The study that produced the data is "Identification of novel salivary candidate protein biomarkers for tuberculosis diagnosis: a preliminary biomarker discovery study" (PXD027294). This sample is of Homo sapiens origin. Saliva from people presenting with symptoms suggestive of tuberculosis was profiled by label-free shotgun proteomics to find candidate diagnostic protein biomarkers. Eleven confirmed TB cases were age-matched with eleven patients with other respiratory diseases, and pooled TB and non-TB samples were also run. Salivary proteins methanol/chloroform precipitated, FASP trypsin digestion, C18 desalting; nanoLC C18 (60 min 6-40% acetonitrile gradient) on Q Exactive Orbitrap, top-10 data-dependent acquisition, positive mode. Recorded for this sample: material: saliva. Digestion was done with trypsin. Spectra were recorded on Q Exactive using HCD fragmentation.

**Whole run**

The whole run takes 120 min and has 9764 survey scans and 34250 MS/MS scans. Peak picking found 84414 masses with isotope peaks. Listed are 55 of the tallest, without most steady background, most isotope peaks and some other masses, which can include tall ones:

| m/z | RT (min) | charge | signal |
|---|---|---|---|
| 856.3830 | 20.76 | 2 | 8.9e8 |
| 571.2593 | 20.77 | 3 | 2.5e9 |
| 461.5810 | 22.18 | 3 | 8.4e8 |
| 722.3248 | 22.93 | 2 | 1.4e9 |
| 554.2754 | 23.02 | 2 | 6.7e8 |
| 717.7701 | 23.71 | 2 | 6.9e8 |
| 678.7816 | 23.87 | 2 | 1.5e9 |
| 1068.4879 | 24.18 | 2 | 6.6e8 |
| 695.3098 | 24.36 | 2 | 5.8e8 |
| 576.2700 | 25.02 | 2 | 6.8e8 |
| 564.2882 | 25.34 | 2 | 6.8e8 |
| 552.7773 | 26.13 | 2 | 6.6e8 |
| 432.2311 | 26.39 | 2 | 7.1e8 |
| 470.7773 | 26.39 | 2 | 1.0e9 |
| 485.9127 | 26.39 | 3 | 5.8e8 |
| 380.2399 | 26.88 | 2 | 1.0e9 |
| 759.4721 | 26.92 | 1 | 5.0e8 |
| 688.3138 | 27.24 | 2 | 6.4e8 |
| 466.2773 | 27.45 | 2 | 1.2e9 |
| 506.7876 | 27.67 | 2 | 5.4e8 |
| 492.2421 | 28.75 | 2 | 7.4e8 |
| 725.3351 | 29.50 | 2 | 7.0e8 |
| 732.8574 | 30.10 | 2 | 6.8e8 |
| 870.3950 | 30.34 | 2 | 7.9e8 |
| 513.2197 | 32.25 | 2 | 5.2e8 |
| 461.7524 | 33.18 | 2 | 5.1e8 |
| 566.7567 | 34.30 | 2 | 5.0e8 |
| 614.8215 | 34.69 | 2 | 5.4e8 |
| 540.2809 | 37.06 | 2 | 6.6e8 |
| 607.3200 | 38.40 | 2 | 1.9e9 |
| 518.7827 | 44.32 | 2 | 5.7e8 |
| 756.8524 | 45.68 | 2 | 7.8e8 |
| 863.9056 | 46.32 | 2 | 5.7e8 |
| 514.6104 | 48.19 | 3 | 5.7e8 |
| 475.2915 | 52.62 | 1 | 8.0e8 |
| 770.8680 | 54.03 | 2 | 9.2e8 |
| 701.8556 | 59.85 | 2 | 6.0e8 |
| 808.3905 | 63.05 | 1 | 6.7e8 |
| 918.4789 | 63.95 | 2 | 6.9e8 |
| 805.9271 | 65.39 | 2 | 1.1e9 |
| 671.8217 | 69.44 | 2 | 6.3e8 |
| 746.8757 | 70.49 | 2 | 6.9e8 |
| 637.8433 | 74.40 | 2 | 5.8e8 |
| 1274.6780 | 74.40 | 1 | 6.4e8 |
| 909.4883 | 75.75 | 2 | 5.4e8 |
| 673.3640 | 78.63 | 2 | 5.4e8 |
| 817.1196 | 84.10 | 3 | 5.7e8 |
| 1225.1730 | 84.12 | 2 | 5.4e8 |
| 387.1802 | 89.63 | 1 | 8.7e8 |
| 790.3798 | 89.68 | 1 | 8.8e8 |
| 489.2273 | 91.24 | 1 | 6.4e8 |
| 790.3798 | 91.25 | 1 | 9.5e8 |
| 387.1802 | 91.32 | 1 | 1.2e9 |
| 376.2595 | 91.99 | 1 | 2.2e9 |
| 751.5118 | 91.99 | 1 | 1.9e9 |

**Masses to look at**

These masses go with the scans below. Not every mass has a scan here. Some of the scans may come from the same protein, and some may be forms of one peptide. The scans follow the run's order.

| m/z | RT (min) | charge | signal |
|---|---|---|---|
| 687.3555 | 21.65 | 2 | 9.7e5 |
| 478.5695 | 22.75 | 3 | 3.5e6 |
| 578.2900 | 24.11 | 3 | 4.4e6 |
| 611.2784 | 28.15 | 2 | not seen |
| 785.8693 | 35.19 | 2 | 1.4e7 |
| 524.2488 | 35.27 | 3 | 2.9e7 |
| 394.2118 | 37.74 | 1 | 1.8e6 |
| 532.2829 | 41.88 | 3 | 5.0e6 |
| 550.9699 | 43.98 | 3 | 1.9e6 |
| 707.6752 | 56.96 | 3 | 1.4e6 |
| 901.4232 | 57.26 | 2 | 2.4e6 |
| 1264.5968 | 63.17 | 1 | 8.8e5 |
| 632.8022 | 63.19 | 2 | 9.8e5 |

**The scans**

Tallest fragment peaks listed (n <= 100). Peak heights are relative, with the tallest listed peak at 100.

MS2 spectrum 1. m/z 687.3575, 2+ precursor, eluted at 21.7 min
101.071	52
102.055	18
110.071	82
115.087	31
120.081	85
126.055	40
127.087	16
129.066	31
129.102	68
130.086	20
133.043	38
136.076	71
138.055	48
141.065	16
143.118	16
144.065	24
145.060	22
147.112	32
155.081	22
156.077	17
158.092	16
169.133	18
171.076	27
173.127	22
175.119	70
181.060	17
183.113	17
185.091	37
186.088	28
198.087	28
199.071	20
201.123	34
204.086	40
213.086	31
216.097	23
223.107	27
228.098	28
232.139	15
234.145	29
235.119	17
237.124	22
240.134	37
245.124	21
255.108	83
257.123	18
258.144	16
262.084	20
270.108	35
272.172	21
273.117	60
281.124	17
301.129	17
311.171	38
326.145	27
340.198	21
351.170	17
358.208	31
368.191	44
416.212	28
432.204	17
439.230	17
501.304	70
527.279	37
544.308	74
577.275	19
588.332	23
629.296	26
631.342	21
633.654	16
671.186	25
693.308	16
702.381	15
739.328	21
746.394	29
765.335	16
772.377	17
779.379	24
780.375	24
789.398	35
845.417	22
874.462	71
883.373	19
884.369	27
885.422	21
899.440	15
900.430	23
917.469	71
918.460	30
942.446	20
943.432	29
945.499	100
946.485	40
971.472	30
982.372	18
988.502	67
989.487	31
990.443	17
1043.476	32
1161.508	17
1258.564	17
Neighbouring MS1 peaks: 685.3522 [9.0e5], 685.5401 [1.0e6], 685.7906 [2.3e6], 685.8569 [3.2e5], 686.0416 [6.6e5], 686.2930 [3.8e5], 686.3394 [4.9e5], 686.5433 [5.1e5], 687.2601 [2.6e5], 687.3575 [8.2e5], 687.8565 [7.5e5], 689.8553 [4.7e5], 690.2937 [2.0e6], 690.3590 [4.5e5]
Putative IDs: {"GAGSIAGASASPK[Carbamyl]EK": "90%"}
Source protein: Desmoplakin (DSP, P15924)
Annotation: 101.071 = a2, 102.055 = imm(E), 129.066 = b2, 129.102 = y1-H2O, 130.086 = y1-NH3, 147.112 = y1, 158.092 = a3, 186.088 = b3, 198.087 = internal AGS-H2O, 216.097 = internal AGS, 245.124 = a4, 255.108 = b4-H2O, 258.144 = y2-H2O, 273.117 = b4, 368.191 = b5-H2O, 439.230 = b6-H2O, 527.279 = y4-NH3, 544.308 = y4, 631.342 = y5, 702.381 = y6, 772.377 = y7-NH3, 789.398 = y7, 900.430 = y9-NH3, 917.469 = y9, 971.472 = y10-NH3, 988.502 = y10

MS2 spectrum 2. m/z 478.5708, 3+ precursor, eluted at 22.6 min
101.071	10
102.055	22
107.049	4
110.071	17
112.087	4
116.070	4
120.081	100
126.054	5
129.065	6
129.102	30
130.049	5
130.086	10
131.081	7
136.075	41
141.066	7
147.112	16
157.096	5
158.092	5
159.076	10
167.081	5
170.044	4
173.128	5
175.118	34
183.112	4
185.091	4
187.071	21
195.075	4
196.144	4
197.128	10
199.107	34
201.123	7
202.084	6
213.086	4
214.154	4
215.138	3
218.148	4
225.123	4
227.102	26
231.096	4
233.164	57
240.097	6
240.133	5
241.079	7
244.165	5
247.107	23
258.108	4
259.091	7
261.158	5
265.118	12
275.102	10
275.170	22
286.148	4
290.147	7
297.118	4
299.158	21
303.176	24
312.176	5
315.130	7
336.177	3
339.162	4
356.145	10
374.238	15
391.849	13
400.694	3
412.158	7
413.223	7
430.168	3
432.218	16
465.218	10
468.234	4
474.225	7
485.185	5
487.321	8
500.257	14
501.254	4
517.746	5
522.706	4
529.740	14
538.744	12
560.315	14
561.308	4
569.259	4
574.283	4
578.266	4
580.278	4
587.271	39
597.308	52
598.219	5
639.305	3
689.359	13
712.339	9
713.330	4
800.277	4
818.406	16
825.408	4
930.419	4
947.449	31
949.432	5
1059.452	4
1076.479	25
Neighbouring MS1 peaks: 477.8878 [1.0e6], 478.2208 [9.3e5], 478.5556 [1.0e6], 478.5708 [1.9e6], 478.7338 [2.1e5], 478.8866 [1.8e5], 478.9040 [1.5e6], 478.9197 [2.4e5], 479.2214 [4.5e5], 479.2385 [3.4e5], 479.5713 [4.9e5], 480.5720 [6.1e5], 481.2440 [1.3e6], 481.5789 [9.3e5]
Putative IDs: {"FLPEEEEKEQR": "99%"}
Source protein: Trichohyalin (TCHH, Q07283)
Annotation: 101.071 = imm(Q), 102.055 = imm(E), 112.087 = imm(R-NH3), 120.081 = imm(F), 158.092 = y1-NH3, 175.118 = y1, 233.164 = a2, 261.158 = b2, 286.148 = y2-NH3, 303.176 = y2, 336.177 = y5-H2O++, 356.145 = internal PEE, 391.849 = y9+++, 400.694 = y6-H2O++, 432.218 = y3, 465.218 = y7-H2O++, 474.225 = y7++, 485.185 = internal PEEE, 529.740 = y8-H2O++, 538.744 = y8++, 560.315 = y4, 578.266 = y9-H2O++, 587.271 = y9++, 689.359 = y5, 818.406 = y6, 930.419 = y7-NH3, 947.449 = y7, 1059.452 = y8-NH3, 1076.479 = y8
Further peaks fit a co-eluting peptide: EYGEQIDPSTHR [z=3] - 312.176 = y2, 413.223 = y3, 500.257 = y4, 597.308 = y5, 712.339 = y6

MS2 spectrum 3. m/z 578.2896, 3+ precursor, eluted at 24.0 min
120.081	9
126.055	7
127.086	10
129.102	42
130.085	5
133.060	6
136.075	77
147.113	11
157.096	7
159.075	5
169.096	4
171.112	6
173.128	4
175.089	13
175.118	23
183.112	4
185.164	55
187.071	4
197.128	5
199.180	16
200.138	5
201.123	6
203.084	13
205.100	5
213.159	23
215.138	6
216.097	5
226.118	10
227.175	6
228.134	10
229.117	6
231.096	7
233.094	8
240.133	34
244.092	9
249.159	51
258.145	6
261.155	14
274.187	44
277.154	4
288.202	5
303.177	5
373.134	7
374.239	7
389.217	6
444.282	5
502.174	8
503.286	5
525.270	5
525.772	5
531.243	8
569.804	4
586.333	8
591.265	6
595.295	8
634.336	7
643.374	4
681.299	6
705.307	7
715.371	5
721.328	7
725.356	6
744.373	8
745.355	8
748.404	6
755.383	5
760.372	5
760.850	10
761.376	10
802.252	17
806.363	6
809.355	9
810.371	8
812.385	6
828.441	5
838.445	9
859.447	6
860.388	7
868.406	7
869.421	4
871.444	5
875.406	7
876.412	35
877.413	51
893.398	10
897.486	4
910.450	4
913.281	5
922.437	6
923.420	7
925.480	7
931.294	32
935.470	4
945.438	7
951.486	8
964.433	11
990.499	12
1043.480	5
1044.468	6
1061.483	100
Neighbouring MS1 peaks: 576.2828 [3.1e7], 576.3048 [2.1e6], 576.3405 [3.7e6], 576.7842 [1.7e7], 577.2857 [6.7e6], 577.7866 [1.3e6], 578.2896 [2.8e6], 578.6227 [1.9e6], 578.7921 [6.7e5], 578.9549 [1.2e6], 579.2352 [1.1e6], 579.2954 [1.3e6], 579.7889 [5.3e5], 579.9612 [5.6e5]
Putative IDs: {"LVAMEKPASTNSDDVR": "99%"}
Source protein: Glucose-6-phosphate 1-dehydrogenase (G6PD, P11413)
Annotation: 175.118 = y1, 185.164 = a2, 213.159 = b2, 274.187 = y2, 389.217 = y3, 531.243 = y10++, 591.265 = y5, 595.295 = y11++, 705.307 = y6, 721.328 = b14-H2O++, 760.850 = y14++, 806.363 = y7, 893.398 = y8, 964.433 = y9, 1043.480 = y10-H2O, 1044.468 = y10-NH3, 1061.483 = y10

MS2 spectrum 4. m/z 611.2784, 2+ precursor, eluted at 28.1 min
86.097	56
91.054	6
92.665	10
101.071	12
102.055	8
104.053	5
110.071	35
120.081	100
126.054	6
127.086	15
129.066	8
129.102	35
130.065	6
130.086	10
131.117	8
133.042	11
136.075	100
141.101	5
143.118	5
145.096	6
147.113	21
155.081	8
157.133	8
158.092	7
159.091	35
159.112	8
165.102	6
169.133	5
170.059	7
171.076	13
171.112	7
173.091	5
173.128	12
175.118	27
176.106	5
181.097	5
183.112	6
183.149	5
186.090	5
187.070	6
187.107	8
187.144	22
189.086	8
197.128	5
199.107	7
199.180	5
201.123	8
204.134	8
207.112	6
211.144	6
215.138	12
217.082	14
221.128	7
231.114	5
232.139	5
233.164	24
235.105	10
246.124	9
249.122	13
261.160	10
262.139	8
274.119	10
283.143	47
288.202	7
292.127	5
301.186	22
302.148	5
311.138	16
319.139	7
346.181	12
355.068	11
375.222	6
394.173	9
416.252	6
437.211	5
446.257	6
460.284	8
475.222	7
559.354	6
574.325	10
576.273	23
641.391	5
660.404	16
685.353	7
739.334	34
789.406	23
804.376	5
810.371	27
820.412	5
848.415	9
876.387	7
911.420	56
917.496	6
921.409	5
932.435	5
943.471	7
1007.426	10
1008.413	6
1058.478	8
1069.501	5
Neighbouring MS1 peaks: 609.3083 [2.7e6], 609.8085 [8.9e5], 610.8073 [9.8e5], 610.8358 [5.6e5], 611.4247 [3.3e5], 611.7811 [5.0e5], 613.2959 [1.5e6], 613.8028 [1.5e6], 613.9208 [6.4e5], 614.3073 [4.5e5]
Putative IDs: {"YFTAYTENGR": "99%"}
Source protein: Calcium-activated chloride channel regulator 4 (CLCA4, Q14CN2)
Annotation: 102.055 = imm(E), 120.081 = imm(F), 136.075 = imm(Y), 158.092 = y1-NH3, 175.118 = y1, 232.139 = y2, 283.143 = a2, 311.138 = b2, 346.181 = y3, 394.173 = b3-H2O, 475.222 = y4, 576.273 = y5, 739.334 = y6, 810.371 = y7, 876.387 = b7, 911.420 = y8, 1058.478 = y9

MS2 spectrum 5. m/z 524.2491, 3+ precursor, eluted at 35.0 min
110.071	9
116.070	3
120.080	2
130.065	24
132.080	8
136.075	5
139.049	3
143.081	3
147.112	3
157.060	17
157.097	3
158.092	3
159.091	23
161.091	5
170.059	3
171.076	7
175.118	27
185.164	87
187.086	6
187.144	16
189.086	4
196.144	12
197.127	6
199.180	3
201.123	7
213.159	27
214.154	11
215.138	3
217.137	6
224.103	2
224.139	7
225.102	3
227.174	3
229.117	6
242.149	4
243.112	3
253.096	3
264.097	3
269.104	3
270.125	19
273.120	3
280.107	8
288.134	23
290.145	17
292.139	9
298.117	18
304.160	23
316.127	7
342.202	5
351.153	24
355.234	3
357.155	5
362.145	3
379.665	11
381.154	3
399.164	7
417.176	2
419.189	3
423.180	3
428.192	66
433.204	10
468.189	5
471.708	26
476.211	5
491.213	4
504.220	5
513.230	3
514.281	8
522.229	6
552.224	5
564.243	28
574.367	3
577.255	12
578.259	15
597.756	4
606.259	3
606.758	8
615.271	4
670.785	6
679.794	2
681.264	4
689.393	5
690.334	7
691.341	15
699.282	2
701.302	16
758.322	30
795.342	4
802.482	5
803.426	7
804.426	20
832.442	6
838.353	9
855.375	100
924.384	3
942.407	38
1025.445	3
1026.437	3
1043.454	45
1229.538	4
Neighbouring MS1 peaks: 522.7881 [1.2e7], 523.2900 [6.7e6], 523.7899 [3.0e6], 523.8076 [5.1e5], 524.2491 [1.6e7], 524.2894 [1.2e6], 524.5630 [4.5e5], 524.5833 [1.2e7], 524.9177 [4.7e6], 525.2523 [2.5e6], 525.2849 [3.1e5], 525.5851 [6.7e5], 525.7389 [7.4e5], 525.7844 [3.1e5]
Putative IDs: {"LVEWTSPGHMEER": "99%"}
Source protein: Serpin B13 (SERPINB13, Q9UIV8)
Annotation: 110.071 = imm(H), 158.092 = y1-NH3, 159.091 = imm(W), 161.091 = internal TS-CO, 171.076 = internal TS-H2O, 175.118 = y1, 185.164 = a2, 189.086 = internal TS, 201.123 = internal VE-CO, 213.159 = b2, 229.117 = internal VE, 269.104 = internal HM, 270.125 = internal WT-H2O, 288.134 = internal WT, 292.139 = internal PGH, 298.117 = internal EW-H2O, 304.160 = y2, 316.127 = internal EW, 342.202 = b3, 351.153 = y5++, 379.665 = y6++, 399.164 = internal EWT-H2O, 417.176 = internal EWT, 419.189 = y7-H2O++, 423.180 = internal PGHM, 428.192 = y7++, 433.204 = y3, 471.708 = y8++, 513.230 = y9-H2O++, 522.229 = y9++, 552.224 = internal PGHME, 564.243 = y4, 606.259 = y10-H2O++, 606.758 = y10-NH3++, 615.271 = y10++, 670.785 = y11-H2O++, 679.794 = y11++, 681.264 = internal PGHMEE, 701.302 = y5, 758.322 = y6, 838.353 = y7-NH3, 855.375 = y7, 942.407 = y8, 1025.445 = y9-H2O, 1026.437 = y9-NH3, 1043.454 = y9, 1229.538 = y10
Further peaks fit a co-eluting peptide: QLLLTADDR [z=2] - 242.149 = b2, 290.145 = y2, 355.234 = b3, 476.211 = y4, 577.255 = y5, 803.426 = y7

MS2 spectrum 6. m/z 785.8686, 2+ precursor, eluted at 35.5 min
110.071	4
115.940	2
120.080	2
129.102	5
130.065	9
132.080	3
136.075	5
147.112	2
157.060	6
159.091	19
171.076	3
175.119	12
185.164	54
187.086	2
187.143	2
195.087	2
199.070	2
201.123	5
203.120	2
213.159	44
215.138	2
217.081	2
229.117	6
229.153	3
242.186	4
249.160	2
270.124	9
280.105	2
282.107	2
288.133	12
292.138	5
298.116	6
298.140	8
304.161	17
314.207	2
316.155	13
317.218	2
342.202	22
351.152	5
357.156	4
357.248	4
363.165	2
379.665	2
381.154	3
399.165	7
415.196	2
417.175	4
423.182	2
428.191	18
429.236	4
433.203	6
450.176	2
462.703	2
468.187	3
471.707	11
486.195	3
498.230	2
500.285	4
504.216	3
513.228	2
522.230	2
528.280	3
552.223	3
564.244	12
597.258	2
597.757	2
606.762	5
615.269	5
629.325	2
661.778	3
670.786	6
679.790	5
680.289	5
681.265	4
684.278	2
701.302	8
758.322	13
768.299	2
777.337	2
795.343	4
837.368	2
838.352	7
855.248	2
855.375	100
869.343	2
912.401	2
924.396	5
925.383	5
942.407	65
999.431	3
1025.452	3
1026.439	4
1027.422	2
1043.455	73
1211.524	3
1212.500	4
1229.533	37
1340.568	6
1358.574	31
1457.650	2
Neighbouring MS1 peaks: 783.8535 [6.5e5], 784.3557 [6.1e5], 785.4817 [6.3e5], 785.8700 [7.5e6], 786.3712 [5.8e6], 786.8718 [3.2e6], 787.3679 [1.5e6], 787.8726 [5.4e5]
The same neutral mass as scan 5, at another charge and at about the same time. The peaks in common include that scan's y7++, y8, y8++, y9, y9++, y10, y10++ and y11++.
Putative IDs: {"LVEWTSPGHMEER": "99%"}
Source protein: Serpin B13 (SERPINB13, Q9UIV8)
Annotation: 110.071 = imm(H), 159.091 = imm(W), 175.119 = y1, 185.164 = a2, 195.087 = internal GH, 201.123 = internal VE-CO, 213.159 = b2, 229.117 = internal VE, 270.124 = internal WT-H2O, 288.133 = internal WT, 292.138 = internal PGH, 304.161 = y2, 314.207 = a3, 342.202 = b3, 379.665 = y6++, 399.165 = internal EWT-H2O, 415.196 = y3-H2O, 417.175 = internal EWT, 423.182 = internal PGHM, 428.191 = y7++, 433.203 = y3, 462.703 = y8-H2O++, 471.707 = y8++, 500.285 = a4, 513.228 = y9-H2O++, 522.230 = y9++, 528.280 = b4, 552.223 = internal PGHME, 564.244 = y4, 606.762 = y10-NH3++, 615.269 = y10++, 629.325 = b5, 670.786 = y11-H2O++, 679.790 = y11++, 680.289 = y11++ iso1, 681.265 = internal PGHMEE, 684.278 = y5-NH3, 701.302 = y5, 758.322 = y6, 837.368 = y7-H2O, 838.352 = y7-NH3, 855.375 = y7, 924.396 = y8-H2O, 925.383 = y8-NH3, 942.407 = y8, 1025.452 = y9-H2O, 1043.455 = y9, 1211.524 = y10-H2O, 1212.500 = y10-NH3, 1229.533 = y10, 1340.568 = y11-H2O, 1358.574 = y11, 1457.650 = y12

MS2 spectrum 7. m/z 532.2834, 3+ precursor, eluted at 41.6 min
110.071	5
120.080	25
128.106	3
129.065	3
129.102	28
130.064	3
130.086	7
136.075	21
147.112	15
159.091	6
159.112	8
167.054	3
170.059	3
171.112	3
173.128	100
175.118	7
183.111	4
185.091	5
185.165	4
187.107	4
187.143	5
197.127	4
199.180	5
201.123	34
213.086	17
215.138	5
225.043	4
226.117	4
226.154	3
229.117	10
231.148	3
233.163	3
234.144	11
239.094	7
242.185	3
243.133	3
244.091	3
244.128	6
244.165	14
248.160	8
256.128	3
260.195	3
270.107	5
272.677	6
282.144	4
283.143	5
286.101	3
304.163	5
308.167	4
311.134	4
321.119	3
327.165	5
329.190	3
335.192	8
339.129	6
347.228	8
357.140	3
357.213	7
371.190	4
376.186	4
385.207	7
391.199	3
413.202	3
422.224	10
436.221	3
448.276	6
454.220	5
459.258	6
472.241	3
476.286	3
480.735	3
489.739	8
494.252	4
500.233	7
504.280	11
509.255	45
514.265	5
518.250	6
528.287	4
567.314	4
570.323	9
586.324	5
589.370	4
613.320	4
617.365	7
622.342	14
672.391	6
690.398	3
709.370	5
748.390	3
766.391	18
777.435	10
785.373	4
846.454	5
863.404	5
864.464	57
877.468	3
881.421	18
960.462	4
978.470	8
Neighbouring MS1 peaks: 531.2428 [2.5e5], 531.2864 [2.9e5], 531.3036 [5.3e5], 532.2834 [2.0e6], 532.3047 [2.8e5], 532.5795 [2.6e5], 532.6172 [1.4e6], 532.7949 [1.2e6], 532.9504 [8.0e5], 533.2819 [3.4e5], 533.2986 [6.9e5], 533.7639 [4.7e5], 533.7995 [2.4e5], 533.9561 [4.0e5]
Putative IDs: {"IKDLFPDGSISSSTK": "98%"}
Source protein: Serpin B13 (SERPINB13, Q9UIV8)
Annotation: 120.080 = imm(F), 129.102 = y1-H2O, 130.086 = y1-NH3, 147.112 = y1, 242.185 = b2, 248.160 = y2, 270.107 = internal PDG, 335.192 = y3, 357.140 = internal PDGS, 357.213 = b3, 376.186 = internal DLF, 422.224 = y4, 480.735 = y10-H2O++, 489.739 = y10++, 504.280 = internal KDLF, 509.255 = y5, 589.370 = a5, 617.365 = b5, 622.342 = y6, 709.370 = y7, 766.391 = y8, 863.404 = y9-H2O, 881.421 = y9, 960.462 = y10-H2O, 978.470 = y10

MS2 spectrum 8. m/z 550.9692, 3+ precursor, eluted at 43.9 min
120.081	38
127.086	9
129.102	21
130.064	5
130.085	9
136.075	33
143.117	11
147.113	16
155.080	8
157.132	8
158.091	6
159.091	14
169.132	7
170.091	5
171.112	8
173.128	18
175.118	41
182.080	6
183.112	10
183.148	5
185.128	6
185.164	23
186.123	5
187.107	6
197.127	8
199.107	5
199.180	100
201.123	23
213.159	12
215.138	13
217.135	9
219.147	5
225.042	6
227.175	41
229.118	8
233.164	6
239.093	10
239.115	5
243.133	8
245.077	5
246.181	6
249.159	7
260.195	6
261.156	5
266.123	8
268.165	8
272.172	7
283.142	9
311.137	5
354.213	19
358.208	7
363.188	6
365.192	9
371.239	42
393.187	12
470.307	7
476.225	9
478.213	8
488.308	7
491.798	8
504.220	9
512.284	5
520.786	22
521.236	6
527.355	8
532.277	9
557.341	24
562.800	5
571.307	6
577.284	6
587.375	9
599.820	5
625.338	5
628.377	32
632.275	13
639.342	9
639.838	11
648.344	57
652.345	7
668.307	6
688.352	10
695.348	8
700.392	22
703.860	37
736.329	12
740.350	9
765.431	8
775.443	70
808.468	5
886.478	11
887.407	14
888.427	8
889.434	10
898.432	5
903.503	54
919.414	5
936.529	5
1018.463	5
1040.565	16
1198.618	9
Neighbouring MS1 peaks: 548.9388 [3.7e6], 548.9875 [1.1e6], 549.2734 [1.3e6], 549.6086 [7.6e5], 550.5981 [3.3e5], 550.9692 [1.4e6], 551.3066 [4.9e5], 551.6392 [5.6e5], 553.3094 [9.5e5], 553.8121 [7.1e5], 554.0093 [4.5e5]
Putative IDs: {"LLEPGTHQFASVPVR": "99%"}
Source protein: Trichohyalin (TCHH, Q07283)
Annotation: 120.081 = imm(F), 127.086 = internal PG-CO, 155.080 = internal PG, 158.091 = y1-NH3, 169.132 = internal VP-CO, 175.118 = y1, 186.123 = y3++, 187.107 = internal SV, 197.127 = internal VP, 199.180 = a2, 215.138 = internal LE-CO, 227.175 = b2, 239.115 = internal TH, 243.133 = internal LE, 266.123 = internal HQ, 354.213 = y3-NH3, 371.239 = y3, 393.187 = internal PGTH, 470.307 = y4, 520.786 = y9++, 557.341 = y5, 562.800 = y10-NH3++, 571.307 = y10++, 599.820 = y11++, 628.377 = y6, 639.342 = y12-H2O++, 639.838 = y12-NH3++, 648.344 = y12++, 703.860 = y13-H2O++, 775.443 = y7, 886.478 = y8-NH3, 903.503 = y8, 1040.565 = y9, 1198.618 = y11

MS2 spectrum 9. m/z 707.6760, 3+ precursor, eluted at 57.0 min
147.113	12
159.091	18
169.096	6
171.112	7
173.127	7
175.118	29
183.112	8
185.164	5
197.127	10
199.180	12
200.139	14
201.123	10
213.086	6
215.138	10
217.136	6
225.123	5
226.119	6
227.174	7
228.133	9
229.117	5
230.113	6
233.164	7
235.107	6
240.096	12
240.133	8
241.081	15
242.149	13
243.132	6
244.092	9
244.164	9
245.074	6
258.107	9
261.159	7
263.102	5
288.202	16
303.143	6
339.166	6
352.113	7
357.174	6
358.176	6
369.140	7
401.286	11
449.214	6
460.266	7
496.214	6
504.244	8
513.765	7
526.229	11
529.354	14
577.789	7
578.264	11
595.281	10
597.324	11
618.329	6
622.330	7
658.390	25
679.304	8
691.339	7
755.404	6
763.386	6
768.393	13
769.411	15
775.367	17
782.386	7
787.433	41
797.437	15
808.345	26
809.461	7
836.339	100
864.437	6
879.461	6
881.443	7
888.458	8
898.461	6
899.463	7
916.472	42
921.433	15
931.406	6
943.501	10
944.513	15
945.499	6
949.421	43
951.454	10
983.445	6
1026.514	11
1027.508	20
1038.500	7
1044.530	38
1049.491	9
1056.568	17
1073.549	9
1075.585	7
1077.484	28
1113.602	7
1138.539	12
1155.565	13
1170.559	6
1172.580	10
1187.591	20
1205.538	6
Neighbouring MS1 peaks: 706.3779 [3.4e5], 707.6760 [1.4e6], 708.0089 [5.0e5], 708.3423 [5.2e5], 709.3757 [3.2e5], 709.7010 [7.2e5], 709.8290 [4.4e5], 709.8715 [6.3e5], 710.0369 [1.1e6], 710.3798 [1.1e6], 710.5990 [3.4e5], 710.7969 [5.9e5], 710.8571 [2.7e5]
Putative IDs: {"YREEEELQQEEEQLLR": "99%"}
Source protein: Trichohyalin (TCHH, Q07283)
Annotation: 175.118 = y1, 199.180 = internal LL-CO, 215.138 = internal EL-CO, 225.123 = internal EL-H2O, 227.174 = internal LL, 230.113 = internal QE-CO, 240.096 = internal QE-H2O, 242.149 = internal LQ, 243.132 = internal EL, 258.107 = internal QE, 288.202 = y2, 303.143 = b2-NH3, 401.286 = y3, 449.214 = b3, 513.765 = y8-H2O++, 577.789 = y9-H2O++, 578.264 = b4, 658.390 = y5, 763.386 = y12-H2O++, 769.411 = y6-H2O, 787.433 = y6, 808.345 = a6, 836.339 = b6, 898.461 = y7-H2O, 899.463 = y7-H2O iso1, 916.472 = y7, 921.433 = a7, 931.406 = b7-H2O, 949.421 = b7, 1026.514 = y8-H2O, 1027.508 = y8-NH3, 1044.530 = y8, 1049.491 = a8, 1077.484 = b8, 1155.565 = y9-NH3, 1172.580 = y9, 1205.538 = b9

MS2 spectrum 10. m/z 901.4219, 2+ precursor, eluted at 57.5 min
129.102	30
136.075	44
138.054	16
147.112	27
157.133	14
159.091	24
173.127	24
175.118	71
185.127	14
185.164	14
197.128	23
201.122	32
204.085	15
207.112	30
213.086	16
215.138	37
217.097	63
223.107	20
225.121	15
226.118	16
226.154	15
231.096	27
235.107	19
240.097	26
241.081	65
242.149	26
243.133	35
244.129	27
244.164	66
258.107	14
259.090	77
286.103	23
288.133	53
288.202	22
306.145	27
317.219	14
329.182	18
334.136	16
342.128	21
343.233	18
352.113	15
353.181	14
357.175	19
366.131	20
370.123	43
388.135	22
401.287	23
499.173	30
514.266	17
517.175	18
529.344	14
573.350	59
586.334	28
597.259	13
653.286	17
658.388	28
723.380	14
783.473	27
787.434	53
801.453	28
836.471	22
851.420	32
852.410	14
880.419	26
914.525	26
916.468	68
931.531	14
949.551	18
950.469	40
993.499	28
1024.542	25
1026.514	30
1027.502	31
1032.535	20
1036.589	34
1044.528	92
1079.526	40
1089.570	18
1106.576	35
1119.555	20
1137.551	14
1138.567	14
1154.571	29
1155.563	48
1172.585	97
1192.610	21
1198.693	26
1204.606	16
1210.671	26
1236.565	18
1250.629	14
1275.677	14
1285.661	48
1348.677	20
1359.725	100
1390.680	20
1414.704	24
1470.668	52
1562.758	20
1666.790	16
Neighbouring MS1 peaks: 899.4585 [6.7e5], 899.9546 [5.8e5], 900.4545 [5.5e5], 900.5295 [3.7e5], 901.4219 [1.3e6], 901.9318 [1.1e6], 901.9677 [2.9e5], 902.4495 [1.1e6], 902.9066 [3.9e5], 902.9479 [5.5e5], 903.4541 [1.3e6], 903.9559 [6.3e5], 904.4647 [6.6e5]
Relative to scan 9, this peptide measures about 319.18 Da lighter. The peaks in common include scan 9's y1, y2, y3, y5, y6, y7, y8 and y9. Moved by the same mass: scan 9's b4 to 259.090 (b2 here).
Putative IDs: {"EEEELQQEEEQLLR": "99%"}
Source protein: Trichohyalin (TCHH, Q07283)
Annotation: 175.118 = y1, 231.096 = a2, 241.081 = b2-H2O, 259.090 = b2, 288.202 = y2, 370.123 = b3-H2O, 388.135 = b3, 401.287 = y3, 499.173 = b4-H2O, 517.175 = b4, 529.344 = y4, 658.388 = y5, 787.434 = y6, 916.468 = y7, 1026.514 = y8-H2O, 1027.502 = y8-NH3, 1044.528 = y8, 1154.571 = y9-H2O, 1155.563 = y9-NH3, 1172.585 = y9, 1285.661 = y10, 1414.704 = y11

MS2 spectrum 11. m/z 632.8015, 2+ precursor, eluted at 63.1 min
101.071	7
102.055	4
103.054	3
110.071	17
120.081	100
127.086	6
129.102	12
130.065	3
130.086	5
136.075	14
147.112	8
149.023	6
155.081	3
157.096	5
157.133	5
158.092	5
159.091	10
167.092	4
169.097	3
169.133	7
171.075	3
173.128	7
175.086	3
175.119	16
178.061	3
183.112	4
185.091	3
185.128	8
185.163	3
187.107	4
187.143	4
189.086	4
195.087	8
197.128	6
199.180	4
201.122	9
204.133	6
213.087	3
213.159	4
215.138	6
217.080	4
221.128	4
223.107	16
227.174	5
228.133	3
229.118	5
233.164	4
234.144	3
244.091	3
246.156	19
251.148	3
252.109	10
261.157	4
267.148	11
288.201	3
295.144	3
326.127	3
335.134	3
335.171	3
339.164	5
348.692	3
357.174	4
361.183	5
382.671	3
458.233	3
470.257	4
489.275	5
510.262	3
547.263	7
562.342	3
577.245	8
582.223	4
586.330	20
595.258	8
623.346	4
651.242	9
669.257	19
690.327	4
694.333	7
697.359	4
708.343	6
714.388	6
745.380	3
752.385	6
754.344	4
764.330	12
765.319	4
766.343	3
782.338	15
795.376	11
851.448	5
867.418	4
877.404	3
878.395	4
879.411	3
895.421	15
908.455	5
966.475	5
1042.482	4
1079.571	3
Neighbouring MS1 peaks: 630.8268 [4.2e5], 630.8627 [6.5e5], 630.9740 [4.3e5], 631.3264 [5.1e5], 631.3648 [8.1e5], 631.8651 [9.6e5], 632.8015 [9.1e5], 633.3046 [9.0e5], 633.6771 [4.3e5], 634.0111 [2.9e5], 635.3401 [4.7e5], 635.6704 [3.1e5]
Putative IDs: {"HNESNSILFFG": "99%"}
Source protein: Serpin B13 (SERPINB13, Q9UIV8)
Annotation: 102.055 = imm(E), 110.071 = imm(H), 120.081 = imm(F), 223.107 = y2, 252.109 = b2, 326.127 = b6-H2O++, 335.134 = b6++, 382.671 = b7-H2O++, 582.223 = b5, 651.242 = b6-H2O, 669.257 = b6, 754.344 = a7, 764.330 = b7-H2O, 765.319 = b7-NH3, 782.338 = b7, 867.418 = y8-NH3, 877.404 = b8-H2O, 878.395 = b8-NH3, 895.421 = b8, 1042.482 = b9

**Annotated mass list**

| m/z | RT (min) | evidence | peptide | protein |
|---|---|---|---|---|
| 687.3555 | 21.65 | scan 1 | GAGSIAGASASPK[Carbamyl]EK | DSP |
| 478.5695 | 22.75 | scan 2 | FLPEEEEKEQR | TCHH |
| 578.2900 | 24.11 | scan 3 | LVAMEKPASTNSDDVR | G6PD |
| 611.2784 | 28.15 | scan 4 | YFTAYTENGR | CLCA4 |
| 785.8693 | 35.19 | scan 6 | LVEWTSPGHMEER | SERPINB13 |
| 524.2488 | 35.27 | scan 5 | LVEWTSPGHMEER | SERPINB13 |
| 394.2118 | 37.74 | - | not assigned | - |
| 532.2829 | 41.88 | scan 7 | IKDLFPDGSISSSTK | SERPINB13 |
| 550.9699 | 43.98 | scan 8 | LLEPGTHQFASVPVR | TCHH |
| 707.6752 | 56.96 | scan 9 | YREEEELQQEEEQLLR | TCHH |
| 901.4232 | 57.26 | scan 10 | EEEELQQEEEQLLR | TCHH |
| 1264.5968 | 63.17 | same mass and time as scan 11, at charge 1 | HNESNSILFFG | SERPINB13 |
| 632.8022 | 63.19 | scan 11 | HNESNSILFFG | SERPINB13 |

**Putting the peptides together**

- Scans 2, 8, 9 and 10: 4 peptides of Trichohyalin (TCHH, Q07283). These scans cover residues 810-820, 990-1005 and 1912-1926 of its 1943 residues.
- Scans 5, 6, 7 and 11: 3 peptides of Serpin B13 (SERPINB13, Q9UIV8). These scans cover residues 160-174, 267-279 and 376-386 of its 391 residues.